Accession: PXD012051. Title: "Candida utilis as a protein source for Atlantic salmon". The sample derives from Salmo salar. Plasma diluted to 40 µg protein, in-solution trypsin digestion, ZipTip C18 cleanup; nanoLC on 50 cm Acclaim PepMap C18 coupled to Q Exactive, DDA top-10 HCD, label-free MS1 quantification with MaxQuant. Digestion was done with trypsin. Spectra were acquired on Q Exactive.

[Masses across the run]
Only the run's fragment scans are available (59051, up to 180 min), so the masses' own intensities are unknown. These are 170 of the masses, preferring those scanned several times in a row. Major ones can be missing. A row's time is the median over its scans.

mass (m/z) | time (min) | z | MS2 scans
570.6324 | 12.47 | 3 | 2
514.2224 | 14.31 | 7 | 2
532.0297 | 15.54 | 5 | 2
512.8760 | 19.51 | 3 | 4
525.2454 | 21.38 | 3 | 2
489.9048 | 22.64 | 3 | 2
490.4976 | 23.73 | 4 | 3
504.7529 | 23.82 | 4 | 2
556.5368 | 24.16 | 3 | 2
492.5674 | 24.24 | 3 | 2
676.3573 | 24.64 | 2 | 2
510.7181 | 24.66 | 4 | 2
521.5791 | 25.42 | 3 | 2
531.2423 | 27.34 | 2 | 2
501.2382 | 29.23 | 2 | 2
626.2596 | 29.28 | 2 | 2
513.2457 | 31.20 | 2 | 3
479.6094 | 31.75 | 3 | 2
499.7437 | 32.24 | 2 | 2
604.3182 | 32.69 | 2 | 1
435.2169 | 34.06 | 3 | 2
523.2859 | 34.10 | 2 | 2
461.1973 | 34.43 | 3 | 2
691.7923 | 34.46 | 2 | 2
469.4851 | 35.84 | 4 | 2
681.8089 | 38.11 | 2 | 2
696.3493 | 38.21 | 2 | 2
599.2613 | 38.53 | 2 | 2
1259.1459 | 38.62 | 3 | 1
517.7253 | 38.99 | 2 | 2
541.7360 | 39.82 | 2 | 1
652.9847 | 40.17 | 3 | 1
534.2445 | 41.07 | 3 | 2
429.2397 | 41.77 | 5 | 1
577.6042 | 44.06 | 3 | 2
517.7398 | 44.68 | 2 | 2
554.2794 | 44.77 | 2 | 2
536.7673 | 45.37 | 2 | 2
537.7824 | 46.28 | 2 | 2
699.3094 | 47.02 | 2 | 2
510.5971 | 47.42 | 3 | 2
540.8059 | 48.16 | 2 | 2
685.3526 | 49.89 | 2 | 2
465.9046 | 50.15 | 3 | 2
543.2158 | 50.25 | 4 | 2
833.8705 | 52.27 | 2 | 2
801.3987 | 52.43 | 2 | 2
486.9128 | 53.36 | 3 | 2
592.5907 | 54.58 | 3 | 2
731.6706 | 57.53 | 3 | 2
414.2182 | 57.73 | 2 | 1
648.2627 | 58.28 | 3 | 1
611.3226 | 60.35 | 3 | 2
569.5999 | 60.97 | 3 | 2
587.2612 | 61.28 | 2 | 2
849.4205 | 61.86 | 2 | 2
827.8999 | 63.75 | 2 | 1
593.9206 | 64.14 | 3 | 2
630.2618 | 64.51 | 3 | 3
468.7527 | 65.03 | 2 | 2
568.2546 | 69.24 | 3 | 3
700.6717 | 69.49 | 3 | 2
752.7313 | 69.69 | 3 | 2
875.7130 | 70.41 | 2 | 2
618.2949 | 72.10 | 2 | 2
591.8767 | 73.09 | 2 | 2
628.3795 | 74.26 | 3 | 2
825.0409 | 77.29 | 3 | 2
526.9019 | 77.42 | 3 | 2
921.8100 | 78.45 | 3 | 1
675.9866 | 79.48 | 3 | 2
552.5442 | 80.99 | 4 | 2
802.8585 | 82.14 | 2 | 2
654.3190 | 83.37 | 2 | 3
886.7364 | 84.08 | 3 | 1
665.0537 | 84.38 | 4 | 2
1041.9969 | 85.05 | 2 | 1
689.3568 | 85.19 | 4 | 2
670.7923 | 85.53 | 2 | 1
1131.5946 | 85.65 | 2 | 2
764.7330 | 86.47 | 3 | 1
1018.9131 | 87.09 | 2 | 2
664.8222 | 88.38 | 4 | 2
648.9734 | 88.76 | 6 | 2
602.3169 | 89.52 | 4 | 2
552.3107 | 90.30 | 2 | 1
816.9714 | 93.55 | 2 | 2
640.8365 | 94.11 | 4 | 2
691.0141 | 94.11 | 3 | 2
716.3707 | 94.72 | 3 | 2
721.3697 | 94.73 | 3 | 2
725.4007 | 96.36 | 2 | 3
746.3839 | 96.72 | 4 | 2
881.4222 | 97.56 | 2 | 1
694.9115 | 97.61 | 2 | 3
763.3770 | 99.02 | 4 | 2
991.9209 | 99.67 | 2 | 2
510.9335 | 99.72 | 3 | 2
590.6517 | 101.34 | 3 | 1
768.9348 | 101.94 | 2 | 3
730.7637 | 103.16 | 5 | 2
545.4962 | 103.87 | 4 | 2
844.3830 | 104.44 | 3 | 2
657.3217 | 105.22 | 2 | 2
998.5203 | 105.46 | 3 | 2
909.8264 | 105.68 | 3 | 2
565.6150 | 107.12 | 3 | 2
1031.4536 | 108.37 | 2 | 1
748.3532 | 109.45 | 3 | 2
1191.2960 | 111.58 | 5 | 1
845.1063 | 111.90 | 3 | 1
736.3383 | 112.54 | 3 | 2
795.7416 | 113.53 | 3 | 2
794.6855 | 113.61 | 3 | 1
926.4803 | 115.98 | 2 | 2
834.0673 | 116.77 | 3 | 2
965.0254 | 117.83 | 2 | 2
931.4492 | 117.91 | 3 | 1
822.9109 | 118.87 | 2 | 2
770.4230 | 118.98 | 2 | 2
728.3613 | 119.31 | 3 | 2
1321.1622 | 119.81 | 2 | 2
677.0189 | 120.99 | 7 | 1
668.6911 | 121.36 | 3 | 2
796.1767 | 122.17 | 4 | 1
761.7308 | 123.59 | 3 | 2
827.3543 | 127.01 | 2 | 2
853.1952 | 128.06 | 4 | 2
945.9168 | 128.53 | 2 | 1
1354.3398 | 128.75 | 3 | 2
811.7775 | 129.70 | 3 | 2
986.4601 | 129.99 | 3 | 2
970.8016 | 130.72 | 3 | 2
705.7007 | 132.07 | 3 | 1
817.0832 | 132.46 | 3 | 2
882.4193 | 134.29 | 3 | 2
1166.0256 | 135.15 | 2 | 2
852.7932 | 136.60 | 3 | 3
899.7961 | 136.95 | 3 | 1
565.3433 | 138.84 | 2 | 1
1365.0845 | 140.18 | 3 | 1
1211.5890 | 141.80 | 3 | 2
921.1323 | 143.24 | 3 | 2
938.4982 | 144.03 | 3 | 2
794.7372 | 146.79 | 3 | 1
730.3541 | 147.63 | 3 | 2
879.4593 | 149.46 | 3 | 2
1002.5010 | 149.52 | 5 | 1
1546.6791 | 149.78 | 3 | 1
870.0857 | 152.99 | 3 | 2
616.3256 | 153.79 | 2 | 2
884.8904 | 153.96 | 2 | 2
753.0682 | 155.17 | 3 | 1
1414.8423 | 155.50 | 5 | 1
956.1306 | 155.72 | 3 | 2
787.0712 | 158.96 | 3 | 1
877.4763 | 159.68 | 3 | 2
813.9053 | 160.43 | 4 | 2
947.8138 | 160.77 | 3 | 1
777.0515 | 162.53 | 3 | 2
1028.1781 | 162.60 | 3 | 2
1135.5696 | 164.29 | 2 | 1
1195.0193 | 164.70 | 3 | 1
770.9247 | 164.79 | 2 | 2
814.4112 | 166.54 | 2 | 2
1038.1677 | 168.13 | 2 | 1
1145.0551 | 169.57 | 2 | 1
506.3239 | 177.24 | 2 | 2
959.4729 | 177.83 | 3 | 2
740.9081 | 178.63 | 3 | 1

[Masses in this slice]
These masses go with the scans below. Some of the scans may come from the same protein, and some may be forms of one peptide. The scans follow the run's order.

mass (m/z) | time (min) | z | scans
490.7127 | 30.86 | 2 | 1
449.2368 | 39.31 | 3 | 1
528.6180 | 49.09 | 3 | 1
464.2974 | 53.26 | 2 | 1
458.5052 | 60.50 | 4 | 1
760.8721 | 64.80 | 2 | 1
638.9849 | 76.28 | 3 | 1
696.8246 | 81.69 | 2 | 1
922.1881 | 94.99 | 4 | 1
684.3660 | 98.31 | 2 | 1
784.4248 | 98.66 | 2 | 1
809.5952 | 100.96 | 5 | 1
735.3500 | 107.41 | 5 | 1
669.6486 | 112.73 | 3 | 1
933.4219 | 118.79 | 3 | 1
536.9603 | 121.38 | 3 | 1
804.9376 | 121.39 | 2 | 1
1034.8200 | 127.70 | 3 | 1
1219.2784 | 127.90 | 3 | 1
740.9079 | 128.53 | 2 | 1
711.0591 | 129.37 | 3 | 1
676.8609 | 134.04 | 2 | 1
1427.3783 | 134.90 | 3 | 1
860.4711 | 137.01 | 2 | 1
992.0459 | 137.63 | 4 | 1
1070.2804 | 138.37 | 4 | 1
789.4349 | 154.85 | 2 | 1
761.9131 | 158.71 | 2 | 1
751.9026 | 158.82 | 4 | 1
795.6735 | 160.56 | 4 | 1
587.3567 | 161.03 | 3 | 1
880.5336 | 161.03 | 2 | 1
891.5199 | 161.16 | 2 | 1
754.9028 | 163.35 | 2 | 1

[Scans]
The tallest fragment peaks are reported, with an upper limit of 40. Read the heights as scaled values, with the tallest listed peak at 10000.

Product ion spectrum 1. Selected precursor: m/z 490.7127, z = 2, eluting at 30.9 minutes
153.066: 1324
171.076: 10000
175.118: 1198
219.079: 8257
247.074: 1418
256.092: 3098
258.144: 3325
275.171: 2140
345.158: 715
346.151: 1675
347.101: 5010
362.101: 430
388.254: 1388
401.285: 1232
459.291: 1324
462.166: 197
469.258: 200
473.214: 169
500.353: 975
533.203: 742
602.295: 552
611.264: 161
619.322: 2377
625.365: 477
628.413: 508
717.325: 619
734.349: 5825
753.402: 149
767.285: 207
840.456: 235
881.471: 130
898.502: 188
Suggested sequence: DMDC(+57.02)AIQK, confident
From: LOW QUALITY PROTEIN: complement C3 (LOC106586139, A0A1S3PMF1)
Ion assignments: 219.079 [a2] | 734.349 [y6] | 347.101 [DC(+57.02)A internal] | 258.144 [y2-NH3] | 619.322 [y5] | 275.171 [y2] | 247.074 [b2] | 388.254 [y3] | 459.291 [y4] | 345.158 [C(+57.02)AI internal] | 717.325 [y6-NH3] | 602.295 [y5-NH3] | 362.101 [b3] | 473.214 [C(+57.02)AIQ internal]
Probable second peptide in the scan: M(+15.99)QADAPSQLEHVK, 3+, precursor 490.57. Ions: 462.166 [b4] | 533.203 [b5] | 625.365 [y5] | 840.456 [y7]

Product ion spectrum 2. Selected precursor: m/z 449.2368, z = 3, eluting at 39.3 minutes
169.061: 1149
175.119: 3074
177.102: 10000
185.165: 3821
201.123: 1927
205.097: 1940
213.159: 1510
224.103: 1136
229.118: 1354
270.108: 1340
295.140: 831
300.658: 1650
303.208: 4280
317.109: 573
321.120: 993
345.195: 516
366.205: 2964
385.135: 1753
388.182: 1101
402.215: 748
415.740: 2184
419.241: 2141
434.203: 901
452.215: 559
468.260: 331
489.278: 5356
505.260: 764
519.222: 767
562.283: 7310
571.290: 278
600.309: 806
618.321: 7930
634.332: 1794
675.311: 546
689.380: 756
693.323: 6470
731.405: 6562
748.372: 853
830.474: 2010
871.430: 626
Suggested sequence: EGTDIVLEGEKR, fairly confident
From: LOW QUALITY PROTEIN: complement C3 (LOC106586139, A0A1S3PMF1)
Ion assignments: 618.321 [y5] | 731.405 [y6] | 489.278 [y4] | 185.165 [IV-CO internal] | 175.119 [y1] | 366.205 [y6 2+] | 415.740 [y7 2+] | 830.474 [y7] | 201.123 [DI-CO internal] | 385.135 [b4-H2O] | 300.658 [y5-H2O 2+] | 213.159 [IV internal] | 229.118 [DI internal] | 270.108 [b3-H2O] | 169.061 [b2-H2O] | 600.309 [y5-H2O]

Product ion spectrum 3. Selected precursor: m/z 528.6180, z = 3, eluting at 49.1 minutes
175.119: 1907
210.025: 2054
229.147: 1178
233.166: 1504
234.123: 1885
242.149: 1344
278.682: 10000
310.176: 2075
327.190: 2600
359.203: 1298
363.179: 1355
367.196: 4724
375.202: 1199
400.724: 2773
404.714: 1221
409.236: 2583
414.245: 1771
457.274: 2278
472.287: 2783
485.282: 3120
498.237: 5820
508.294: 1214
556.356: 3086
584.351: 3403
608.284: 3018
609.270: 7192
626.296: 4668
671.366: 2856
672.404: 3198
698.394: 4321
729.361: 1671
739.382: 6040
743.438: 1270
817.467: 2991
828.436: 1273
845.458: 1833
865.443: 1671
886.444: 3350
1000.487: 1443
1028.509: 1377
Suggested sequence: RKEAVNFIQMGYK, confident
From: LOW QUALITY PROTEIN: complement C3 (LOC106586139, A0A1S3PMF1)
Ion assignments: 609.270 [y5-NH3] | 739.382 [y6] | 498.237 [y4] | 367.196 [y3] | 626.296 [y5] | 698.394 [b6] | 584.351 [b5] | 886.444 [y7] | 485.282 [b4] | 556.356 [a5] | 817.467 [a7] | 310.176 [y2] | 845.458 [b7] | 414.245 [b3] | 1000.487 [y8] | 242.149 [IQ internal] | 828.436 [b7-NH3] | 375.202 [NFI internal]

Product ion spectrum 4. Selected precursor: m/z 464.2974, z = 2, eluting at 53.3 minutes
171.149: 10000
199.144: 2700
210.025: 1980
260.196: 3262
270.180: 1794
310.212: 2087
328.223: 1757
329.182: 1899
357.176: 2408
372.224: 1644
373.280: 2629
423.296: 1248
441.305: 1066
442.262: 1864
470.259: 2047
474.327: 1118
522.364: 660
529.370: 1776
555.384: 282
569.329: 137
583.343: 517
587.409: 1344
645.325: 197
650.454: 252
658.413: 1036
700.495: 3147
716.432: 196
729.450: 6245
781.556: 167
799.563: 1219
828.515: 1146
Suggested sequence: VVAEGVLIK, confident
From: LOW QUALITY PROTEIN: complement C3 (LOC106586139, A0A1S3PMF1)
Ion assignments: 171.149 [a2] | 729.450 [y7] | 260.196 [y2] | 199.144 [b2] | 373.280 [y3] | 357.176 [VAEG internal] | 270.180 [b3] | 529.370 [y5] | 828.515 [y8] | 658.413 [y6]
Probable second peptide in the scan: KVILTILK, 2+, precursor 464.33. Ions: 474.327 [y4] | 555.384 [b5] | 587.409 [y5] | 700.495 [y6] | 781.556 [b7] | 799.563 [y7]

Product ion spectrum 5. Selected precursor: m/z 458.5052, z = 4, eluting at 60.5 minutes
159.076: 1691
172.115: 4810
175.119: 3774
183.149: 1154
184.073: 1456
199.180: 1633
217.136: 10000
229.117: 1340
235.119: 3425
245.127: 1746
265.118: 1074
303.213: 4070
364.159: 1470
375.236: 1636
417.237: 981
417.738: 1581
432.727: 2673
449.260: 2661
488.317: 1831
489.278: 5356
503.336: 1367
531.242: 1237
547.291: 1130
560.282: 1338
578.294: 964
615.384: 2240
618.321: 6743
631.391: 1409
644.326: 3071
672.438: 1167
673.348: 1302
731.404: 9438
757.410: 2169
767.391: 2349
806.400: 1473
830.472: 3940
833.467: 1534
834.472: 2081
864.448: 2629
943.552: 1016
Against scan 2, the neutral mass is about 485.30 Da heavier. Shared peaks include scan 2's y1, y4, y5, y6 and y7.
Suggested sequence: MIIKEGTDIVLEGEKR, confident
From: LOW QUALITY PROTEIN: complement C3 (LOC106586139, A0A1S3PMF1)
Ion assignments: 217.136 [a2] | 731.404 [y6] | 618.321 [y5] | 489.278 [y4] | 303.213 [y2] | 830.472 [y7] | 175.119 [y1] | 159.076 [GT internal] | 229.117 [DI internal] | 673.348 [y12 2+] | 943.552 [y8]

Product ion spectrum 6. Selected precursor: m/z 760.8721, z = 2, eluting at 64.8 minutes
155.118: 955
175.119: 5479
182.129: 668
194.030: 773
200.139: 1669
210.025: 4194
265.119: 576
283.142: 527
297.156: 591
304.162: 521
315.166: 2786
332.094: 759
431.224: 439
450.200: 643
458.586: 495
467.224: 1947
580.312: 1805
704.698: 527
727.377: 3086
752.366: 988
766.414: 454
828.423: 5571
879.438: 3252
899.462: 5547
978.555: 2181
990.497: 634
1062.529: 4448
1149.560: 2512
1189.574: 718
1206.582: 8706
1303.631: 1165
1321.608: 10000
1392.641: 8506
Suggested sequence: KADGSYATFLYER, confident
From: LOW QUALITY PROTEIN: complement C3 (LOC106586139, A0A1S3PMF1)
Ion assignments: 1321.608 [y11] | 1206.582 [y10] | 1392.641 [y12] | 828.423 [y6] | 899.462 [y7] | 175.119 [y1] | 1062.529 [y8] | 727.377 [y5] | 315.166 [b3] | 1149.560 [y9] | 467.224 [y3] | 580.312 [y4] | 200.139 [b2] | 752.366 [parent-NH3 2+] | 182.129 [b2-H2O] | 450.200 [y3-NH3] | 297.156 [b3-H2O] | 304.162 [y2]

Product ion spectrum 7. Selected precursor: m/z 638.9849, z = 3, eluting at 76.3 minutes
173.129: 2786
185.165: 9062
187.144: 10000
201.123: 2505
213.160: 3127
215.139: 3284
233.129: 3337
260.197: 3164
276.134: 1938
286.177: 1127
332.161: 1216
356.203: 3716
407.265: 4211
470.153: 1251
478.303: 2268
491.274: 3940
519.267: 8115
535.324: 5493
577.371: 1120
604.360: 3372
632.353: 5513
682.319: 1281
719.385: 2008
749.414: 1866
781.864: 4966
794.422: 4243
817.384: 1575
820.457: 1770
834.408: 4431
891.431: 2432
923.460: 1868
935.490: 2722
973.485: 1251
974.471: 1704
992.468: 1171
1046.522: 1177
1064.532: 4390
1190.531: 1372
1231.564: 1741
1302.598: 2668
Suggested sequence: RAQYISDGTEC(+57.02)VGAFLK, confident
From: LOW QUALITY PROTEIN: complement C3 (LOC106586139, A0A1S3PMF1)
Ion assignments: 519.267 [b4] | 632.353 [b5] | 535.324 [y5] | 834.408 [b7] | 794.422 [y7] | 407.265 [y3] | 491.274 [a4] | 356.203 [b3] | 604.360 [a5] | 260.197 [y2] | 173.129 [IS-CO internal] | 201.123 [IS internal] | 891.431 [b8] | 478.303 [y4] | 719.385 [b6] | 276.134 [GAF internal] | 923.460 [y8] | 974.471 [b9-H2O] | 817.384 [b7-NH3] | 992.468 [b9]

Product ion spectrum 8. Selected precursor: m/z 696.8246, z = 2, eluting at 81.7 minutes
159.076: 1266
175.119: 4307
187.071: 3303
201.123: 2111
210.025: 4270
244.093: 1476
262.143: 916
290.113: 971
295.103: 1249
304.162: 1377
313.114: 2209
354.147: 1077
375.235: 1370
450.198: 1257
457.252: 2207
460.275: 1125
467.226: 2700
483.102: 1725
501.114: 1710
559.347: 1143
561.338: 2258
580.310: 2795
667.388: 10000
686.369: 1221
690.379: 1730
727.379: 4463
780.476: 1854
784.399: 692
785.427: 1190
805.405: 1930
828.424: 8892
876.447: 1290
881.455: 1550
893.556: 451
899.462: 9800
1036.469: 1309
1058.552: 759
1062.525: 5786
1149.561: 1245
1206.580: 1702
Relative to scan 6, the neutral mass is about 128.10 Da lighter. Recurring here: scan 6's y3, y4, y5, y6, y7, y8, y9 and y10. Shifted by that mass: scan 6's b3 to 187.071 (b2 here).
Suggested sequence: ADGSYATFLYER, confident
From: LOW QUALITY PROTEIN: complement C3 (LOC106586139, A0A1S3PMF1)
Ion assignments: 899.462 [y7] | 828.424 [y6] | 1062.525 [y8] | 727.379 [y5] | 175.119 [y1] | 187.071 [b2] | 580.310 [y4] | 467.226 [y3] | 313.114 [b4-H2O] | 1206.580 [y10] | 881.455 [y7-H2O] | 244.093 [b3] | 304.162 [y2] | 159.076 [a2] | 450.198 [y3-NH3] | 1149.561 [y9]

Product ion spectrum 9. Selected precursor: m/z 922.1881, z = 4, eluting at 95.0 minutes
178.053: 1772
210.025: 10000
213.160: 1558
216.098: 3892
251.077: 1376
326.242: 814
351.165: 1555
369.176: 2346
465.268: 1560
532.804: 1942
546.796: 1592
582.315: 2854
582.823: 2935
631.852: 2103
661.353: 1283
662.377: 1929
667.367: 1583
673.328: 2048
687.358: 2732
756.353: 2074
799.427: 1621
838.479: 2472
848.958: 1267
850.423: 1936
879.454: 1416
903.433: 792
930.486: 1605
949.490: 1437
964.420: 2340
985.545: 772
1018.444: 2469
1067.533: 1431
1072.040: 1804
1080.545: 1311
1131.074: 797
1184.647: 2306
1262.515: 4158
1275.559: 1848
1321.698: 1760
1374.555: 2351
Suggested sequence: IPEGPDFFDEDYTGN(+0.98)QYVYLHAQFPSHKLEK, tentative; or IPEGPDFFDEDYTGNQ(+0.98)YVYLHAQFPSHKLEK, doubtful; or IPEGPDFFDEDYTGNQYVYLHAQFPSHKLEK isolated at M+1, doubtful
From: LOW QUALITY PROTEIN: complement C3 (LOC106586139, A0A1S3PMF1)
Ion assignments (best match): 1262.515 [b11] | 838.479 [y7] | 1018.444 [b9] | 1184.647 [y10] | 756.353 [b7] | 1072.040 [y18-NH3 2+] | 1321.698 [y11] | 799.427 [y13 2+] | 930.486 [y15 2+] | 1080.545 [y18 2+] | 661.353 [y11 2+] | 848.958 [y14 2+] | 1131.074 [y19 2+] | 903.433 [b8] | 985.545 [y8]

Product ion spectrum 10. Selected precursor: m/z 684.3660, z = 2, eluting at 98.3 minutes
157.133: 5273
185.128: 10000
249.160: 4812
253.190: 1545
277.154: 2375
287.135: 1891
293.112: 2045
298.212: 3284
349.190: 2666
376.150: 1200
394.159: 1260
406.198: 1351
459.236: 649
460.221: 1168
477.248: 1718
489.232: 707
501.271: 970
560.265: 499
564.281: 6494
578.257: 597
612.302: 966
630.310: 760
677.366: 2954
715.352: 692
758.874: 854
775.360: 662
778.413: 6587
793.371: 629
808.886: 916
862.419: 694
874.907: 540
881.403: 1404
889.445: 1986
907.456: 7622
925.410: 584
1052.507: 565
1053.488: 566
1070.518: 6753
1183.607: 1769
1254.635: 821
Suggested sequence: LALYETISQAMK, confident
From: Apolipoprotein A-I isoform X1 (LOC100136573, A0A1S3NQ06)
Ion assignments: 185.128 [b2] | 907.456 [y8] | 1070.518 [y9] | 778.413 [y7] | 564.281 [y5] | 157.133 [a2] | 249.160 [LY-CO internal] | 298.212 [b3] | 677.366 [y6] | 349.190 [y3] | 277.154 [LY internal] | 293.112 [YE internal] | 889.445 [y8-H2O] | 287.135 [SQA internal] | 1183.607 [y10] | 477.248 [y4] | 406.198 [LYE internal] | 394.159 [YET internal] | 376.150 [YET-H2O internal] | 460.221 [y4-NH3] | 1254.635 [y11] | 459.236 [y4-H2O] | 1053.488 [y9-NH3] | 1052.507 [y9-H2O]

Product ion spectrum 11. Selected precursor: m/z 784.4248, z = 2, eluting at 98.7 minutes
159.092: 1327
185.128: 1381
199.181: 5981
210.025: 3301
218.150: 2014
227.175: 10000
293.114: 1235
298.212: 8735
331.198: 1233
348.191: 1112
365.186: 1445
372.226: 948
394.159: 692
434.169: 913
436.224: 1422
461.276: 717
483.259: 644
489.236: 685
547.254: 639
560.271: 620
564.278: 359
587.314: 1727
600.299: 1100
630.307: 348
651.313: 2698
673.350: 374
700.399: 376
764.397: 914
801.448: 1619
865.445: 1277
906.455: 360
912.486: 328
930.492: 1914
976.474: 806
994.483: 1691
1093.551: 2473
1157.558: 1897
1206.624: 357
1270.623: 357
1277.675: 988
Suggested sequence: LLALYETISQAM(+15.99)KA, confident
From: Apolipoprotein A-I isoform X1 (LOC100136573, A0A1S3NQ06)
Ion assignments: 227.175 [b2] | 298.212 [b3] | 199.181 [a2] | 651.313 [y6] | 1093.551 [y10-CH4SO] | 218.150 [y2] | 930.492 [y9-CH4SO] | 1157.558 [y10] | 587.314 [y6-CH4SO] | 994.483 [y9] | 801.448 [y8-CH4SO] | 365.186 [y3] | 436.224 [y4] | 185.128 [LA internal] | 865.445 [y8] | 293.114 [YE internal] | 348.191 [ALY internal] | 1277.675 [y12-CH4SO] | 372.226 [y4-CH4SO] | 764.397 [y7] | 434.169 [SQAM(+15.99) internal] | 976.474 [y9-H2O] | 461.276 [LALY internal] | 394.159 [YET internal] | 489.236 [y9-NH3 2+] | 547.254 [y5-NH3] | 700.399 [y7-CH4SO] | 564.278 [y5] | 1270.623 [y11]

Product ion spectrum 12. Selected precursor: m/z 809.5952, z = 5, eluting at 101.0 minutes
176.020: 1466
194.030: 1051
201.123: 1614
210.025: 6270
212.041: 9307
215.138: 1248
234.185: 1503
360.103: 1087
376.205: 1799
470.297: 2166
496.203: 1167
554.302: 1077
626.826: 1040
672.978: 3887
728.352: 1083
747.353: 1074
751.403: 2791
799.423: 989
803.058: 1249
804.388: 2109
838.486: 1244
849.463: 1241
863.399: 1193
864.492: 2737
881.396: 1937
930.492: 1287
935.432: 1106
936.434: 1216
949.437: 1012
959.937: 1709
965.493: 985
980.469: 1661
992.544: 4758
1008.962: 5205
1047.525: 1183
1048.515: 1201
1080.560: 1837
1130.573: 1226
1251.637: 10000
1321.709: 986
Suggested sequence: DIKIPEGPDFFDEDYTGNQYVYLHAQFPSHKLEK isolated at M+3, tentative
From: LOW QUALITY PROTEIN: complement C3 (LOC106586139, A0A1S3PMF1), if the peptide is right
Ion assignments: 470.297 [b4] | 201.123 [a2] | 930.492 [y15 2+] | 838.486 [y7] | 1130.573 [y19 2+] | 799.423 [y13 2+] | 1321.709 [y11] | 965.493 [b9]

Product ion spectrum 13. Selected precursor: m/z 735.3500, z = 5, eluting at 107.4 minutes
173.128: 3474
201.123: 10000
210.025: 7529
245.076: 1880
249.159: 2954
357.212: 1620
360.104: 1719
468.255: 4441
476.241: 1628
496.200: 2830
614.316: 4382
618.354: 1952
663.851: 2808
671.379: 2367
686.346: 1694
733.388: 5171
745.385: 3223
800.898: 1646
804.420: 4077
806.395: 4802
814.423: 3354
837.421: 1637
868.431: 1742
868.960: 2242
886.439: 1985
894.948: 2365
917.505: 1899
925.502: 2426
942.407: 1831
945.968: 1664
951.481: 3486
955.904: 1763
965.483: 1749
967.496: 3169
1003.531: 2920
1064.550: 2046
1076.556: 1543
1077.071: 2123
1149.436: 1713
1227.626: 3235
Suggested sequence: DIKIPEGPDFFDEDYTGNQYVYLHAQFPSHK isolated at M+2, fairly confident
From: LOW QUALITY PROTEIN: complement C3 (LOC106586139, A0A1S3PMF1)
Ion assignments: 201.123 [a2] | 468.255 [y4] | 614.316 [y10 2+] | 951.481 [y8] | 814.423 [y7] | 1227.626 [y10] | 745.385 [y12 2+] | 496.200 [PEGPD internal] | 663.851 [y11 2+] | 894.948 [y15 2+] | 1064.550 [y9] | 886.439 [y15-NH3 2+] | 245.076 [DE internal] | 965.483 [b9] | 360.104 [DED internal] | 800.898 [y13-NH3 2+] | 476.241 [y8 2+] | 357.212 [b3]

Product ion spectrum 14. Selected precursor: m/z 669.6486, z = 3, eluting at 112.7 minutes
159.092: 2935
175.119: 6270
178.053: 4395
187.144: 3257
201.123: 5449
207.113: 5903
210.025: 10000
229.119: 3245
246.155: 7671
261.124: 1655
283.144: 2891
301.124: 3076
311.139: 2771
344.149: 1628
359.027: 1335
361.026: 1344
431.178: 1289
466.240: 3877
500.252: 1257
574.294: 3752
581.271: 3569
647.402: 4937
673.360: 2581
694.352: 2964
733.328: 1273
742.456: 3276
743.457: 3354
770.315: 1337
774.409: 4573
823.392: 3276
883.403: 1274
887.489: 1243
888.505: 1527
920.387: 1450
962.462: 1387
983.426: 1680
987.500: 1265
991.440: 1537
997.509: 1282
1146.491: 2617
Suggested sequence: SFFYVDDDELTVNVDAR isolated at M+2, fairly confident
From: LOW QUALITY PROTEIN: complement C3 (LOC106586139, A0A1S3PMF1)
Ion assignments: 246.155 [y2] | 175.119 [y1] | 207.113 [a2] | 774.409 [y7] | 574.294 [y5] | 673.360 [y6] | 500.252 [y9-NH3 2+] | 887.489 [y8]

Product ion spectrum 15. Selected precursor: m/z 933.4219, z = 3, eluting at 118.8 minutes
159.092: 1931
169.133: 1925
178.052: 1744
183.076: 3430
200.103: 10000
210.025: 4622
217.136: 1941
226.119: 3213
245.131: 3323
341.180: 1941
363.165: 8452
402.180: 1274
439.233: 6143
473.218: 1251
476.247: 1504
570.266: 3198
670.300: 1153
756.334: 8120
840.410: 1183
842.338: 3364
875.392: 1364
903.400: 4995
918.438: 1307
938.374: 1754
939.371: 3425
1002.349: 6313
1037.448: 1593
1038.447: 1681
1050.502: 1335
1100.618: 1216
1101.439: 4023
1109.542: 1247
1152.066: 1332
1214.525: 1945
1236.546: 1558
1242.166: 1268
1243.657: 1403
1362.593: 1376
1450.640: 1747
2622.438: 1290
Suggested sequence: AQYISDGTEC(+57.02)VGAFLKC(+57.02)C(+57.02)REMATK isolated at M+3, tentative
From: LOW QUALITY PROTEIN: complement C3 (LOC106586139, A0A1S3PMF1), if the peptide is right
Ion assignments: 200.103 [b2] | 363.165 [b3] | 183.076 [b2-NH3] | 1038.447 [y8-H2O M+1] | 1037.448 [y8-H2O] | 476.247 [b4] | 1362.593 [y23 2+]

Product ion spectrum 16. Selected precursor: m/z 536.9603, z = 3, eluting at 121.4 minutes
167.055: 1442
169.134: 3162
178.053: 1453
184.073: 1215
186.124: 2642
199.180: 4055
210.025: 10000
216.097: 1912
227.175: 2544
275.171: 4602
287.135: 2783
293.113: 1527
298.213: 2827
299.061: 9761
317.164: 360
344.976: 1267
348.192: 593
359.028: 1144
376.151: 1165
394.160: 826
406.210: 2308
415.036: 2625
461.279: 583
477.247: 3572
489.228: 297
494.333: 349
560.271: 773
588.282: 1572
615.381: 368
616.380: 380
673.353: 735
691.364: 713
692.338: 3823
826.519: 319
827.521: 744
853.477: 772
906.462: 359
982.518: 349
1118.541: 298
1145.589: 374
Relative to scan 11, the neutral mass is about 41.02 Da heavier. Shared peaks include that scan's b2 and b3. Moved by the same mass: that scan's y3 to 406.210, y4 to 477.247, y6 to 692.338, y8 to 906.462.
Suggested sequence: LLALYETISQAMK(+57.02)A, leaning
From: Apolipoprotein A-I isoform X1 (LOC100136573, A0A1S3NQ06), if the peptide is right
Ion assignments: 275.171 [y2] | 199.180 [a2] | 692.338 [y6] | 477.247 [y4] | 298.213 [b3] | 287.135 [SQA internal] | 227.175 [b2] | 406.210 [y3] | 588.282 [y5-NH3] | 376.151 [YET-H2O internal] | 394.160 [YET internal] | 348.192 [ALY internal] | 906.462 [y8]

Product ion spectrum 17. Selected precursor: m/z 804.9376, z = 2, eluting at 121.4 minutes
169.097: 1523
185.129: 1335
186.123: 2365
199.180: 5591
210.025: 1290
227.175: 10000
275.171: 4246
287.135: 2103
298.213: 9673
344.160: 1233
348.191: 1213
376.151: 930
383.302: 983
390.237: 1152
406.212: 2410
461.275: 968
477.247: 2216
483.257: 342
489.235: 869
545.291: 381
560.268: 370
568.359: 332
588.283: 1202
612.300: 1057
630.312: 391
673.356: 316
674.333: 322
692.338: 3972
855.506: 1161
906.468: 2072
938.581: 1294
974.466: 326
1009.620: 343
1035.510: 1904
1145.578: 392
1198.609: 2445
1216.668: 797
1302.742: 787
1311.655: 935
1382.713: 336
Against scan 11, the neutral mass is about 41.03 Da heavier. Recurring here: that scan's b2 and b3. Moved by the same mass: scan 11's y3 to 406.212, y4 to 477.247, y6 to 692.338, y8 to 906.468, y9 to 1035.510.
Suggested sequence: LLALYETISQAMK(+57.02)A, leaning
From: Apolipoprotein A-I isoform X1 (LOC100136573, A0A1S3NQ06), if the peptide is right
Ion assignments: 227.175 [b2] | 298.213 [b3] | 199.180 [a2] | 275.171 [y2] | 692.338 [y6] | 406.212 [y3] | 477.247 [y4] | 287.135 [SQA internal] | 906.468 [y8] | 1035.510 [y9] | 185.129 [LA internal] | 348.191 [ALY internal] | 588.283 [y5-NH3] | 461.275 [LALY internal] | 1311.655 [y11] | 1382.713 [y12] | 674.333 [y6-H2O]

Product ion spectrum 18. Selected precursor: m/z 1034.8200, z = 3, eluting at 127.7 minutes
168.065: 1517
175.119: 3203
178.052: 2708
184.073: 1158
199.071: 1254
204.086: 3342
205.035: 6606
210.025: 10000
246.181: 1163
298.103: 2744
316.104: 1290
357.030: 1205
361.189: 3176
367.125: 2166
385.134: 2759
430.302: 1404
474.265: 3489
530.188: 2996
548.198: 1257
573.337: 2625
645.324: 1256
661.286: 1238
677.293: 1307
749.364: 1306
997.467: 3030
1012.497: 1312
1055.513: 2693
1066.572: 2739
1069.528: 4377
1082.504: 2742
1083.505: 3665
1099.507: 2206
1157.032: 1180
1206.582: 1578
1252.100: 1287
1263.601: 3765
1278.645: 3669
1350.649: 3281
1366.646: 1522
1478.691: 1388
Suggested sequence: EGESYLLIGDTADLM(+15.99)QSGHGFEYVLGER, fairly confident
From: LOW QUALITY PROTEIN: complement C3 (LOC106586139, A0A1S3PMF1)
Ion assignments: 1069.528 [y9] | 1263.601 [y11] | 474.265 [y4] | 1350.649 [y12] | 175.119 [y1] | 361.189 [y3] | 385.134 [b4-H2O] | 298.103 [b3-H2O] | 573.337 [y5] | 1099.507 [y20 2+] | 1206.582 [y10] | 1478.691 [y13] | 1012.497 [y8] | 548.198 [b5-H2O] | 661.286 [b6-H2O]

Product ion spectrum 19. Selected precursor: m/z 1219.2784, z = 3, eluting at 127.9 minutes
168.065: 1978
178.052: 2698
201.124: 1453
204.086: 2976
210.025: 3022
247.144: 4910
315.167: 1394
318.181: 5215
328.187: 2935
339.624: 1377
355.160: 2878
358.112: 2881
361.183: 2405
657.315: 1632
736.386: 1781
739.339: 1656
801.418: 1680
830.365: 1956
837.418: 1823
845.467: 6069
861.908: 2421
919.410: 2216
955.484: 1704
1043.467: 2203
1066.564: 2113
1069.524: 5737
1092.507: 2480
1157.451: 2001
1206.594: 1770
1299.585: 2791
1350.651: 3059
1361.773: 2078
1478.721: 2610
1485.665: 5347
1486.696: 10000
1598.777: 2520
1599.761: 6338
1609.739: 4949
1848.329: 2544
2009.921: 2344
Suggested sequence: VLDLKEGESYLLIGDTADLMQSGHGFEYVLGER isolated at M+1, fairly confident
From: LOW QUALITY PROTEIN: complement C3 (LOC106586139, A0A1S3PMF1)
Ion assignments: 1069.524 [y9] | 1609.739 [y14] | 1350.651 [y12] | 328.187 [b3] | 1478.721 [y13] | 1598.777 [y29-H2O 2+] | 861.908 [y15 2+] | 361.183 [y3] | 2009.921 [y18] | 736.386 [y6] | 1206.594 [y10] | 315.167 [KEG internal]

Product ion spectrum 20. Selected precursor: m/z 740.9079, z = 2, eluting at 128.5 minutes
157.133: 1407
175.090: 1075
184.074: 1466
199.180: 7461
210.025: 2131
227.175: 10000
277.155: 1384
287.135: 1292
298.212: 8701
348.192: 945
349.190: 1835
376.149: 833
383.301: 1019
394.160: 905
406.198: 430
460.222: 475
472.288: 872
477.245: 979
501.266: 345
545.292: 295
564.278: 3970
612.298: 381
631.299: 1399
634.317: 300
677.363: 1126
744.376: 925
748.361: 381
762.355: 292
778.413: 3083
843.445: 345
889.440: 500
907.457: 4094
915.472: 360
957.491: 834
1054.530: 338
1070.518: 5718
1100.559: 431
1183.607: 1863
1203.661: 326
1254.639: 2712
Relative to scan 10, the neutral mass is about 113.08 Da heavier. Recurring here: that scan's y4, y5, y6, y7, y8, y9, y10 and y11. Moved by the same mass: that scan's b2 to 298.212 (b3 here).
Suggested sequence: LLALYETISQAMK, confident
From: Apolipoprotein A-I isoform X1 (LOC100136573, A0A1S3NQ06)
Ion assignments: 227.175 [b2] | 298.212 [b3] | 199.180 [a2] | 1070.518 [y9] | 907.457 [y8] | 564.278 [y5] | 778.413 [y7] | 1254.639 [y11] | 1183.607 [y10] | 349.190 [y3] | 277.155 [LY internal] | 287.135 [SQA internal] | 677.363 [y6] | 477.245 [y4] | 348.192 [ALY internal] | 394.160 [YET internal] | 376.149 [YET-H2O internal] | 889.440 [y8-H2O] | 460.222 [y4-NH3] | 406.198 [LYE internal] | 1203.661 [b11]

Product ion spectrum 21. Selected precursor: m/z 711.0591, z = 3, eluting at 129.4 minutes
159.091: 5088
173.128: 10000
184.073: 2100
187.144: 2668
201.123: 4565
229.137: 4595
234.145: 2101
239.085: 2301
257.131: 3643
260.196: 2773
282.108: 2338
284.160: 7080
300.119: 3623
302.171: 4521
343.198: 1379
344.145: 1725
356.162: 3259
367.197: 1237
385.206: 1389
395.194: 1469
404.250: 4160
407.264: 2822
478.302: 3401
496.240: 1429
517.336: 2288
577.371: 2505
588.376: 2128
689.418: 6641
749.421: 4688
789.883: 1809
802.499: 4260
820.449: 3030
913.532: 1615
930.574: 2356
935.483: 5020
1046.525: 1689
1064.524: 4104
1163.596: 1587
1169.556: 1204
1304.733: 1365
Suggested sequence: SITLPDSITSWQITAIGLSK, confident
From: LOW QUALITY PROTEIN: complement C3 (LOC106586139, A0A1S3PMF1)
Ion assignments: 173.128 [a2] | 284.160 [b3-H2O] | 689.418 [y7] | 159.091 [W immonium] | 201.123 [b2] | 302.171 [b3] | 802.499 [y8] | 404.250 [y4] | 300.119 [PDS internal] | 930.574 [y9] | 282.108 [PDS-H2O internal] | 517.336 [y5] | 588.376 [y6] | 234.145 [y2] | 913.532 [y9-NH3] | 343.198 [QIT internal] | 1304.733 [y12]

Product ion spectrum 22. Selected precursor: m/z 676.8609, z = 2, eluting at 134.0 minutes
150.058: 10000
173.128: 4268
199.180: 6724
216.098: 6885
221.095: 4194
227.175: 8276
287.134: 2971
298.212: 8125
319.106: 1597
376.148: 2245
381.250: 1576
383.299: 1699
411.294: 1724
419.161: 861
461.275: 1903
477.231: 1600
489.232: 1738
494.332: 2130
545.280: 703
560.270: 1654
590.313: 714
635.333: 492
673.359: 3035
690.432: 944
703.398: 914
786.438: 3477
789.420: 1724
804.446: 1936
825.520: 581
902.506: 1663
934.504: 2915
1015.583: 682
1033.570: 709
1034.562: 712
Against scan 20, the neutral mass is about 128.09 Da lighter. Shared peaks include scan 20's b2 and b3. Shifted by that mass: scan 20's y3 to 221.095 (y2 here).
Suggested sequence: LLALYETISQAM, confident
From: Apolipoprotein A-I isoform X1 (LOC100136573, A0A1S3NQ06)
Ion assignments: 150.058 [y1] | 227.175 [b2] | 298.212 [b3] | 216.098 [SQ internal] | 199.180 [a2] | 221.095 [y2] | 786.438 [b7-H2O] | 287.134 [SQA internal] | 804.446 [b7] | 461.275 [LALY internal] | 411.294 [b4] | 383.299 [a4] | 477.231 [ALYE internal] | 703.398 [b6] | 419.161 [y4-NH3]

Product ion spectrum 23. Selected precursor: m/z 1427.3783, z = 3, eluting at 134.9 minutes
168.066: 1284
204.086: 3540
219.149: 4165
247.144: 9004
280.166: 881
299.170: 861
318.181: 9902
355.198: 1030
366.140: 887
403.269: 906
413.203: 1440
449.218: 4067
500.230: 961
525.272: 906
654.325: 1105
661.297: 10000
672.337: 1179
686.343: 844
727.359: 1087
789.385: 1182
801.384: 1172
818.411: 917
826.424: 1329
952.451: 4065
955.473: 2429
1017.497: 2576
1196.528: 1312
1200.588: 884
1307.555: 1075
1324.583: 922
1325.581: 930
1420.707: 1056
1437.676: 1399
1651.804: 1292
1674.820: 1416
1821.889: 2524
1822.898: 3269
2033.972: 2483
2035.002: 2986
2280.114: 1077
Suggested sequence: VFALNSGLEPVTDSINVEIMNPDGITLLQEDYKPDNGMK isolated at M+3, leaning; or VFALN(+0.98)SGLEPVTDSINVEIMNPDGITLLQEDYKPDNGMK isolated at M+2, doubtful
From: LOW QUALITY PROTEIN: complement C3 (LOC106586139, A0A1S3PMF1)
Ion assignments (best match): 661.297 [y6] | 318.181 [b3] | 247.144 [b2] | 219.149 [a2] | 449.218 [y4] | 952.451 [y8] | 1822.898 [y16 M+1] | 1017.497 [y18 2+] | 1821.889 [y16] | 2033.972 [y18] | 413.203 [PVTD internal] | 1437.676 [y12] | 1196.528 [y10] | 1651.804 [y14] | 789.385 [y7] | 672.337 [b7-NH3] | 1307.555 [y11-NH3] | 1420.707 [parent-NH3 3+] | 1325.581 [y11 M+1] | 1324.583 [y11] | 299.170 [ALN internal]

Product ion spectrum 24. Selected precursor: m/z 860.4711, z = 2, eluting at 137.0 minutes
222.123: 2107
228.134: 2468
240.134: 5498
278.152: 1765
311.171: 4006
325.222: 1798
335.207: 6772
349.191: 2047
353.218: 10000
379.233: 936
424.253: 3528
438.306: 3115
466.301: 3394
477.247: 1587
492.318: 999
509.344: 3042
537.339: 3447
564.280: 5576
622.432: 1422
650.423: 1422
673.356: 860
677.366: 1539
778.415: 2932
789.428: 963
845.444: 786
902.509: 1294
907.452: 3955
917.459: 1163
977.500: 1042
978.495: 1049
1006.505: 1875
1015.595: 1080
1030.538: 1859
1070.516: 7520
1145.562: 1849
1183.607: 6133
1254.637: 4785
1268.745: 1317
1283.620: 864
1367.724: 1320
Compared with scan 20, the neutral mass is about 239.13 Da heavier. The peaks in common include that scan's y4, y5, y6, y7, y8, y9, y10 and y11. Moved by the same mass: scan 20's b2 to 466.301 (b4 here), b3 to 537.339 (b5 here).
Suggested sequence: (-17.03)-QKLLALYETISQAMK, confident
From: Apolipoprotein A-I isoform X1 (LOC100136573, A0A1S3NQ06)
Ion assignments: 353.218 [b3] | 1070.516 [y9] | 335.207 [b3-H2O] | 1183.607 [y10] | 564.280 [y5] | 240.134 [b2] | 1254.637 [y11] | 907.452 [y8] | 537.339 [b5] | 466.301 [b4] | 438.306 [a4] | 509.344 [a5] | 778.415 [y7] | 222.123 [b2-H2O] | 349.191 [y3] | 325.222 [a3] | 278.152 [y2] | 477.247 [y4] | 677.366 [y6] | 650.423 [b6] | 1367.724 [y12]

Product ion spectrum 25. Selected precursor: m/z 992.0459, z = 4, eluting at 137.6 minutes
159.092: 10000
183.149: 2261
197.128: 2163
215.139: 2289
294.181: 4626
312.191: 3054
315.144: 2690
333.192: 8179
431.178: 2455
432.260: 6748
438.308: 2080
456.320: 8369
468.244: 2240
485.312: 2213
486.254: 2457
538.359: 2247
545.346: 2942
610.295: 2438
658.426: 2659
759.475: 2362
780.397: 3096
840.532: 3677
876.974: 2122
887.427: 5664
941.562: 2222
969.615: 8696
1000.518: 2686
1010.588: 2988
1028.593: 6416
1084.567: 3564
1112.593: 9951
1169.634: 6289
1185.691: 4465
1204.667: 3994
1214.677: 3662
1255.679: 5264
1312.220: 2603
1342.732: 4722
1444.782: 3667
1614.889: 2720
Suggested sequence: KITLPSSITSWQITAIGLSNTHGIC(+57.02)VSEPLTLIVWK isolated at M+1, fairly confident
From: Complement C3 isoform X1 (LOC106564830, A0A1S3L7F1)
Ion assignments: 159.092 [W immonium] | 1112.593 [y20 2+] | 969.615 [y8] | 456.320 [b4] | 333.192 [y2] | 432.260 [y3] | 1028.593 [b10] | 1342.732 [b12] | 1185.691 [y10] | 1204.667 [y22 2+] | 840.532 [b8] | 1444.782 [y12] | 1214.677 [b11] | 312.191 [b6-NH3 2+] | 1010.588 [b10-H2O] | 545.346 [y4] | 1614.889 [y14] | 315.144 [WQ internal] | 658.426 [y5] | 486.254 [PSSIT internal] | 759.475 [y6] | 215.139 [IT internal] | 538.359 [PLTLI internal] | 941.562 [b9] | 485.312 [y8 2+] | 197.128 [IT-H2O internal] | 438.308 [b4-H2O]

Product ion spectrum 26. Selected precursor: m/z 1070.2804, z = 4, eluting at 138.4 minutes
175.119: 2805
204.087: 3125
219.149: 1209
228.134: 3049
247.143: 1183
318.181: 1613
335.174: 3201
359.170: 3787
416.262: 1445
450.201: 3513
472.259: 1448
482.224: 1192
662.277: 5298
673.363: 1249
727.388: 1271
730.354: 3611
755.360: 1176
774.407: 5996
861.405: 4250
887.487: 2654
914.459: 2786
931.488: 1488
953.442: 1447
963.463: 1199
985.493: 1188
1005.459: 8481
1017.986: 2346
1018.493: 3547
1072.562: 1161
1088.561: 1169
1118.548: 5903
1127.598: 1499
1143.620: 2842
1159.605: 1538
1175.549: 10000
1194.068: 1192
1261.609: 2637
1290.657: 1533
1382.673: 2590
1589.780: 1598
Suggested sequence: VFALNSGLEPVTDSINVEIMNPDGITLLQEDYKPDN(+0.98)GMK, fairly confident
From: LOW QUALITY PROTEIN: complement C3 (LOC106586139, A0A1S3PMF1)
Ion assignments: 662.277 [y6] | 1018.493 [y18 2+ M+1] | 450.201 [y4] | 335.174 [y3] | 914.459 [b9-NH3] | 1017.986 [y18 2+] | 318.181 [b3] | 1127.598 [b11] | 931.488 [b9] | 953.442 [y8] | 219.149 [a2] | 247.143 [b2]

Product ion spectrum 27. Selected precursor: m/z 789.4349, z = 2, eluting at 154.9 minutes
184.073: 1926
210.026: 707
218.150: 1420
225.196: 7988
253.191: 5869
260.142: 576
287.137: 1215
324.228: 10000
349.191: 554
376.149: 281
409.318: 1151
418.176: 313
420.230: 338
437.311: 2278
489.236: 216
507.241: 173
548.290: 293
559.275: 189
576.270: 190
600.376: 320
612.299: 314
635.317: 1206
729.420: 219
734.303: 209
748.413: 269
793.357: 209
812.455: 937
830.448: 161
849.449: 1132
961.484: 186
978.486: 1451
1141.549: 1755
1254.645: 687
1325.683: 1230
Suggested sequence: (+26.02)-LLALYETISQAMKA, fairly confident
From: Apolipoprotein A-I isoform X1 (LOC100136573, A0A1S3NQ06)
Ion assignments: 324.228 [b3] | 225.196 [a2] | 253.191 [b2] | 437.311 [b4] | 1141.549 [y10] | 978.486 [y9] | 218.150 [y2] | 1325.683 [y12] | 287.137 [SQA internal] | 635.317 [y6] | 409.318 [a4] | 849.449 [y8] | 812.455 [b7-H2O] | 1254.645 [y11] | 260.142 [MK internal] | 349.191 [y3] | 420.230 [y4] | 600.376 [b5] | 418.176 [SQAM internal] | 548.290 [y5] | 748.413 [y7] | 729.420 [b6] | 507.241 [LYET internal]

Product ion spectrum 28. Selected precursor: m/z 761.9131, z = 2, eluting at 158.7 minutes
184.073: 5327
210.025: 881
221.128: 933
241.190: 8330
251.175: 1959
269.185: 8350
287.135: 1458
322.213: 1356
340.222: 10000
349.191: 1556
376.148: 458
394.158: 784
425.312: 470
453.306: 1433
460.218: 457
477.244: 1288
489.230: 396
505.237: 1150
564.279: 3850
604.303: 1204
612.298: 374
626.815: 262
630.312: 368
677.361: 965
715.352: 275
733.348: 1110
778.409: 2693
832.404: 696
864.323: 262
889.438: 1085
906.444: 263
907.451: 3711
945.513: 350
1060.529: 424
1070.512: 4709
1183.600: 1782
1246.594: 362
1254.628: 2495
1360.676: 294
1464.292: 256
Against scan 20, this peptide measures about 42.01 Da heavier. The peaks in common include that scan's y4, y5, y6, y7, y8, y9, y10 and y11. Shifted by that mass: scan 20's b2 to 269.185, b3 to 340.222.
Suggested sequence: (+42.01)-LLALYETISQAMK, leaning
From: Apolipoprotein A-I isoform X1 (LOC100136573, A0A1S3NQ06), if the peptide is right
Ion assignments: 340.222 [b3] | 269.185 [b2] | 241.190 [a2] | 1070.512 [y9] | 564.279 [y5] | 907.451 [y8] | 778.409 [y7] | 1254.628 [y11] | 251.175 [b2-H2O] | 1183.600 [y10] | 349.191 [y3] | 287.135 [SQA internal] | 453.306 [b4] | 322.213 [b3-H2O] | 477.244 [y4] | 889.438 [y8-H2O] | 677.361 [y6] | 394.158 [YET internal] | 425.312 [a4] | 376.148 [YET-H2O internal] | 460.218 [y4-NH3]

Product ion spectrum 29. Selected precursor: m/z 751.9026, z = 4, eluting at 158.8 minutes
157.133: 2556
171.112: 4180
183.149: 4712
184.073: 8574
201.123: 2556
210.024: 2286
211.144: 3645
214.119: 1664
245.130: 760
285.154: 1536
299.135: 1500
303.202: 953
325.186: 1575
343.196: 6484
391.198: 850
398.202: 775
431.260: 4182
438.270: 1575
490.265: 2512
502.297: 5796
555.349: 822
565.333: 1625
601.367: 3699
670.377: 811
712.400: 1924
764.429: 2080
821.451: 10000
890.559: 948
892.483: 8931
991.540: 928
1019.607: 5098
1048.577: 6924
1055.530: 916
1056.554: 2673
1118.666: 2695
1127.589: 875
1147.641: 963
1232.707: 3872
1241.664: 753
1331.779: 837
Suggested sequence: AILSAVDLGTDALMAVTGGTVGVAGYVAGAGVK, fairly confident
From: Apolipoprotein F (APOF, B5X1J5)
Ion assignments: 821.451 [y9] | 892.483 [y10] | 1048.577 [y12] | 502.297 [y6] | 431.260 [y5] | 171.112 [AV internal] | 601.367 [y7] | 1056.554 [b11] | 157.133 [a2] | 201.123 [LS internal] | 764.429 [y8] | 438.270 [b5-H2O] | 285.154 [GVAG internal] | 1147.641 [y13] | 303.202 [y3] | 1127.589 [b12] | 391.198 [VAGY internal] | 555.349 [b6] | 670.377 [b7] | 245.130 [LM internal]

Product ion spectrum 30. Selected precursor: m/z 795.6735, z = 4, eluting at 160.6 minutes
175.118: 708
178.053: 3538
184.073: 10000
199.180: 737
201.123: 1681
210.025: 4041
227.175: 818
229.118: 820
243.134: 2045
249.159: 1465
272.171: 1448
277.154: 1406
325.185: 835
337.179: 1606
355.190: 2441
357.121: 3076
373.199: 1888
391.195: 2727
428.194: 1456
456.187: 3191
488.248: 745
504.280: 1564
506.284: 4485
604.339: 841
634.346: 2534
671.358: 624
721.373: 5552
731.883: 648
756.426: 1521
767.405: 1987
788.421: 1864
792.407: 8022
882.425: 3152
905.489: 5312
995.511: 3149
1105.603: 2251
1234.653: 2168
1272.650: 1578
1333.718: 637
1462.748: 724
Suggested sequence: LYNLLGVEDTEELLIEVESLIASGAPHPR isolated at M+2, confident
From: Apolipoprotein F (APOF, B5X1J5)
Ion assignments: 792.407 [y8] | 721.373 [y7] | 905.489 [y9] | 506.284 [y4] | 391.195 [b3] | 634.346 [y6] | 1105.603 [y11] | 1234.653 [y12] | 243.134 [EL internal] | 788.421 [y15 2+] | 201.123 [SL internal] | 1272.650 [y24-NH3 2+] | 504.280 [b4] | 756.426 [b7-NH3] | 249.159 [a2] | 272.171 [y2] | 277.154 [b2] | 229.118 [VE internal] | 227.175 [LL internal] | 199.180 [LL-CO internal] | 1462.748 [y14] | 175.118 [y1] | 731.883 [y14 2+] | 1333.718 [y13]

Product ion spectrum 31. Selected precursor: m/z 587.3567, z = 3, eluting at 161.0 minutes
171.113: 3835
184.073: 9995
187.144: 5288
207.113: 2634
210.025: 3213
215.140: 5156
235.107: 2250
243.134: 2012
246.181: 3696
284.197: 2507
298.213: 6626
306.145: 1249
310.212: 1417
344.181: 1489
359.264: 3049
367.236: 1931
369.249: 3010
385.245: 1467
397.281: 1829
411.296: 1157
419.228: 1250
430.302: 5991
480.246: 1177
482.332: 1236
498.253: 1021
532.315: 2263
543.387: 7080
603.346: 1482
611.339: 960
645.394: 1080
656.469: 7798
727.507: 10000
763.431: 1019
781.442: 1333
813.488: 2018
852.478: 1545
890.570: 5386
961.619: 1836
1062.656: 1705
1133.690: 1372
Suggested sequence: GLLTLEATAYALLALVK, confident
From: LOW QUALITY PROTEIN: complement C3 (LOC106586139, A0A1S3PMF1)
Ion assignments: 727.507 [y7] | 656.469 [y6] | 543.387 [y5] | 298.213 [ALL internal] | 430.302 [y4] | 890.570 [y8] | 187.144 [LT-CO internal] | 215.140 [LT internal] | 171.113 [b2] | 246.181 [y2] | 359.264 [y3] | 369.249 [ALLA internal] | 207.113 [AY-CO internal] | 284.197 [b3] | 235.107 [AY internal] | 243.134 [LE internal] | 367.236 [b4-H2O] | 397.281 [LALV internal] | 1062.656 [y10] | 852.478 [b9-H2O] | 344.181 [TLE internal] | 385.245 [b4] | 1133.690 [y11] | 781.442 [b8-H2O] | 419.228 [AYAL internal] | 306.145 [AYA internal] | 411.296 [LLAL internal]

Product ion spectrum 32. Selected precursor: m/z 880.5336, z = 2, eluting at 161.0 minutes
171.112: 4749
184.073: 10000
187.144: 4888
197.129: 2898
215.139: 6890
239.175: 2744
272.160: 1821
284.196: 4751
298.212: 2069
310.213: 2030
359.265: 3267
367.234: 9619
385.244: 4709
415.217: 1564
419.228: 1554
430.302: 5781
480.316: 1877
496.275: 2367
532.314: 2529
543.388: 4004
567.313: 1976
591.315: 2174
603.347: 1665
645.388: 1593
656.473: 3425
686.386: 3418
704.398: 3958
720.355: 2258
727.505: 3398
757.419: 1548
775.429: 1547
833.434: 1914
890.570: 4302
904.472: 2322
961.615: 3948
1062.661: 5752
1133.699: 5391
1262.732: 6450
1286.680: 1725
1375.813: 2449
Same neutral mass as scan 31, in a different charge state and at about the same time. Shared peaks include that scan's y3, y4, y5, y6, y7, y8, y10 and y11.
Suggested sequence: GLLTLEATAYALLALVK, confident
From: LOW QUALITY PROTEIN: complement C3 (LOC106586139, A0A1S3PMF1)
Ion assignments: 367.234 [b4-H2O] | 215.139 [LT internal] | 1262.732 [y12] | 430.302 [y4] | 1062.661 [y10] | 1133.699 [y11] | 187.144 [LT-CO internal] | 284.196 [b3] | 171.112 [b2] | 385.244 [b4] | 890.570 [y8] | 543.388 [y5] | 961.615 [y9] | 656.473 [y6] | 727.505 [y7] | 359.265 [y3] | 197.129 [LT-H2O internal] | 1375.813 [y13] | 298.212 [ALL internal] | 480.316 [b5-H2O] | 415.217 [TLEA internal] | 419.228 [AYAL internal]

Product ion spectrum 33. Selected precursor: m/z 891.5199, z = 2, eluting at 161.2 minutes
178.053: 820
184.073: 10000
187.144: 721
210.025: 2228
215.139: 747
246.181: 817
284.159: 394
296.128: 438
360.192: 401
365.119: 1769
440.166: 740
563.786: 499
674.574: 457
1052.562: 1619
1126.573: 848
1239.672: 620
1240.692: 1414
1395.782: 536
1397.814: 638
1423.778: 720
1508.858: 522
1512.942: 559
Suggested sequence: GLLTLEATAYALLALVK with a sodium ion in place of a proton (+21.982 Da); the site is not settled, tentative
From: LOW QUALITY PROTEIN: complement C3 (LOC106586139, A0A1S3PMF1), if the peptide is right
Ion assignments: 1126.573 [b11] | 246.181 [y2] | 1423.778 [b14] | 1397.814 [y13] | 1239.672 [b12] | 1395.782 [a14]

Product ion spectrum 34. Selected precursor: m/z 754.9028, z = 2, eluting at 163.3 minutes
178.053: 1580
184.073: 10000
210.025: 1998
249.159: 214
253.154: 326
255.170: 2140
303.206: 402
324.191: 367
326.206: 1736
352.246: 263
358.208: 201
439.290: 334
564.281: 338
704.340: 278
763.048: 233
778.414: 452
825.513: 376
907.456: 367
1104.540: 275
Against scan 20, the neutral mass is about 27.99 Da heavier. Recurring here: scan 20's y5, y7 and y8. Moved by the same mass: that scan's b2 to 255.170, b3 to 326.206.
Suggested sequence: (+27.99)-LLALYETISQAMK, fairly confident
From: Apolipoprotein A-I isoform X1 (LOC100136573, A0A1S3NQ06)
Ion assignments: 255.170 [b2] | 326.206 [b3] | 778.414 [y7] | 907.456 [y8] | 564.281 [y5] | 439.290 [b4]

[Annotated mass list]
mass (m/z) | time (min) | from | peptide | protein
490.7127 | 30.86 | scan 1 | DMDC(+57.02)AIQK | LOW QUALITY PROTEIN: complement C3 (A0A1S3PMF1)
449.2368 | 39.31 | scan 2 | EGTDIVLEGEKR | LOW QUALITY PROTEIN: complement C3 (A0A1S3PMF1)
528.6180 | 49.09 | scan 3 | RKEAVNFIQMGYK | LOW QUALITY PROTEIN: complement C3 (A0A1S3PMF1)
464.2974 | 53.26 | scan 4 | VVAEGVLIK | LOW QUALITY PROTEIN: complement C3 (A0A1S3PMF1)
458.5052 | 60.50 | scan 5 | MIIKEGTDIVLEGEKR | LOW QUALITY PROTEIN: complement C3 (A0A1S3PMF1)
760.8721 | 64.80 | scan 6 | KADGSYATFLYER | LOW QUALITY PROTEIN: complement C3 (A0A1S3PMF1)
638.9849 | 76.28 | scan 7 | RAQYISDGTEC(+57.02)VGAFLK | LOW QUALITY PROTEIN: complement C3 (A0A1S3PMF1)
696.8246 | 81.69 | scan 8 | ADGSYATFLYER | LOW QUALITY PROTEIN: complement C3 (A0A1S3PMF1)
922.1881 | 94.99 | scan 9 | IPEGPDFFDEDYTGN(+0.98)QYVYLHAQFPSHKLEK (modification uncertain) | LOW QUALITY PROTEIN: complement C3 (A0A1S3PMF1)
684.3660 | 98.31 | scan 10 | LALYETISQAMK | Apolipoprotein A-I isoform X1 (A0A1S3NQ06)
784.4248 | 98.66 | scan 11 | LLALYETISQAM(+15.99)KA | Apolipoprotein A-I isoform X1 (A0A1S3NQ06)
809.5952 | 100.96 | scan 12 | DIKIPEGPDFFDEDYTGNQYVYLHAQFPSHKLEK isolated at M+3 (uncertain) | LOW QUALITY PROTEIN: complement C3 (A0A1S3PMF1), if the peptide is right
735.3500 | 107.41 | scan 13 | DIKIPEGPDFFDEDYTGNQYVYLHAQFPSHK isolated at M+2 | LOW QUALITY PROTEIN: complement C3 (A0A1S3PMF1)
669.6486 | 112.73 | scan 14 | SFFYVDDDELTVNVDAR isolated at M+2 | LOW QUALITY PROTEIN: complement C3 (A0A1S3PMF1)
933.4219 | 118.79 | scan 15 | AQYISDGTEC(+57.02)VGAFLKC(+57.02)C(+57.02)REMATK isolated at M+3 (uncertain) | LOW QUALITY PROTEIN: complement C3 (A0A1S3PMF1), if the peptide is right
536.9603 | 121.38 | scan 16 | LLALYETISQAMK(+57.02)A (uncertain) | Apolipoprotein A-I isoform X1 (A0A1S3NQ06), if the peptide is right
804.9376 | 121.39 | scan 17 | LLALYETISQAMK(+57.02)A (uncertain) | Apolipoprotein A-I isoform X1 (A0A1S3NQ06), if the peptide is right
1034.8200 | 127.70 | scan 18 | EGESYLLIGDTADLM(+15.99)QSGHGFEYVLGER | LOW QUALITY PROTEIN: complement C3 (A0A1S3PMF1)
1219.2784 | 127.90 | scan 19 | VLDLKEGESYLLIGDTADLMQSGHGFEYVLGER isolated at M+1 | LOW QUALITY PROTEIN: complement C3 (A0A1S3PMF1)
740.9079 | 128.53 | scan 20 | LLALYETISQAMK | Apolipoprotein A-I isoform X1 (A0A1S3NQ06)
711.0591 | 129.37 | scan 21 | SITLPDSITSWQITAIGLSK | LOW QUALITY PROTEIN: complement C3 (A0A1S3PMF1)
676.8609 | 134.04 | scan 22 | LLALYETISQAM | Apolipoprotein A-I isoform X1 (A0A1S3NQ06)
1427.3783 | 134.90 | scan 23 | VFALNSGLEPVTDSINVEIMNPDGITLLQEDYKPDNGMK isolated at M+3 (uncertain) | LOW QUALITY PROTEIN: complement C3 (A0A1S3PMF1)
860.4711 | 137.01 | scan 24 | (-17.03)-QKLLALYETISQAMK | Apolipoprotein A-I isoform X1 (A0A1S3NQ06)
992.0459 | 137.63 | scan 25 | KITLPSSITSWQITAIGLSNTHGIC(+57.02)VSEPLTLIVWK isolated at M+1 | Complement C3 isoform X1 (A0A1S3L7F1)
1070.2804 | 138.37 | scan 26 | VFALNSGLEPVTDSINVEIMNPDGITLLQEDYKPDN(+0.98)GMK | LOW QUALITY PROTEIN: complement C3 (A0A1S3PMF1)
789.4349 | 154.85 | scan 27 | (+26.02)-LLALYETISQAMKA | Apolipoprotein A-I isoform X1 (A0A1S3NQ06)
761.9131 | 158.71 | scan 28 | (+42.01)-LLALYETISQAMK (uncertain) | Apolipoprotein A-I isoform X1 (A0A1S3NQ06), if the peptide is right
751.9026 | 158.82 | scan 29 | AILSAVDLGTDALMAVTGGTVGVAGYVAGAGVK | APOF
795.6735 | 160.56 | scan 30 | LYNLLGVEDTEELLIEVESLIASGAPHPR isolated at M+2 | APOF
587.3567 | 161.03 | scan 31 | GLLTLEATAYALLALVK | LOW QUALITY PROTEIN: complement C3 (A0A1S3PMF1)
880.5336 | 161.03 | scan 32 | GLLTLEATAYALLALVK | LOW QUALITY PROTEIN: complement C3 (A0A1S3PMF1)
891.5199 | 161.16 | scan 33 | GLLTLEATAYALLALVK with a sodium ion in place of a proton (+21.982 Da) (unlocalised) (only a guess) | LOW QUALITY PROTEIN: complement C3 (A0A1S3PMF1), if the peptide is right
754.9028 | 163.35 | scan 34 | (+27.99)-LLALYETISQAMK | Apolipoprotein A-I isoform X1 (A0A1S3NQ06)

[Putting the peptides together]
- Scans 1, 2, 3, 4, 5, 6, 7, 8, 9, 13, 14, 18, 19, 21, 23, 26, 31 and 32: 16 peptides of LOW QUALITY PROTEIN: complement C3 (LOC106586139, A0A1S3PMF1). These scans cover residues 87-120, 150-188, 240-256, 699-715, 773-800, 919-927, 1028-1040, 1047-1059, 1213-1229, 1552-1567 and 1578-1610 of its 1649 residues. Scans 12, 15 and 33 may belong here too.
- Scans 10, 11, 20, 22, 24, 27 and 34: 5 peptides of Apolipoprotein A-I isoform X1 (LOC100136573, A0A1S3NQ06). These scans cover residues 247-262 of its 262 residues. Scans 16, 17 and 28 may belong here too.
- Scans 29 and 30: 2 peptides of Apolipoprotein F (APOF, B5X1J5). These scans cover residues 156-184 and 371-403 of its 438 residues.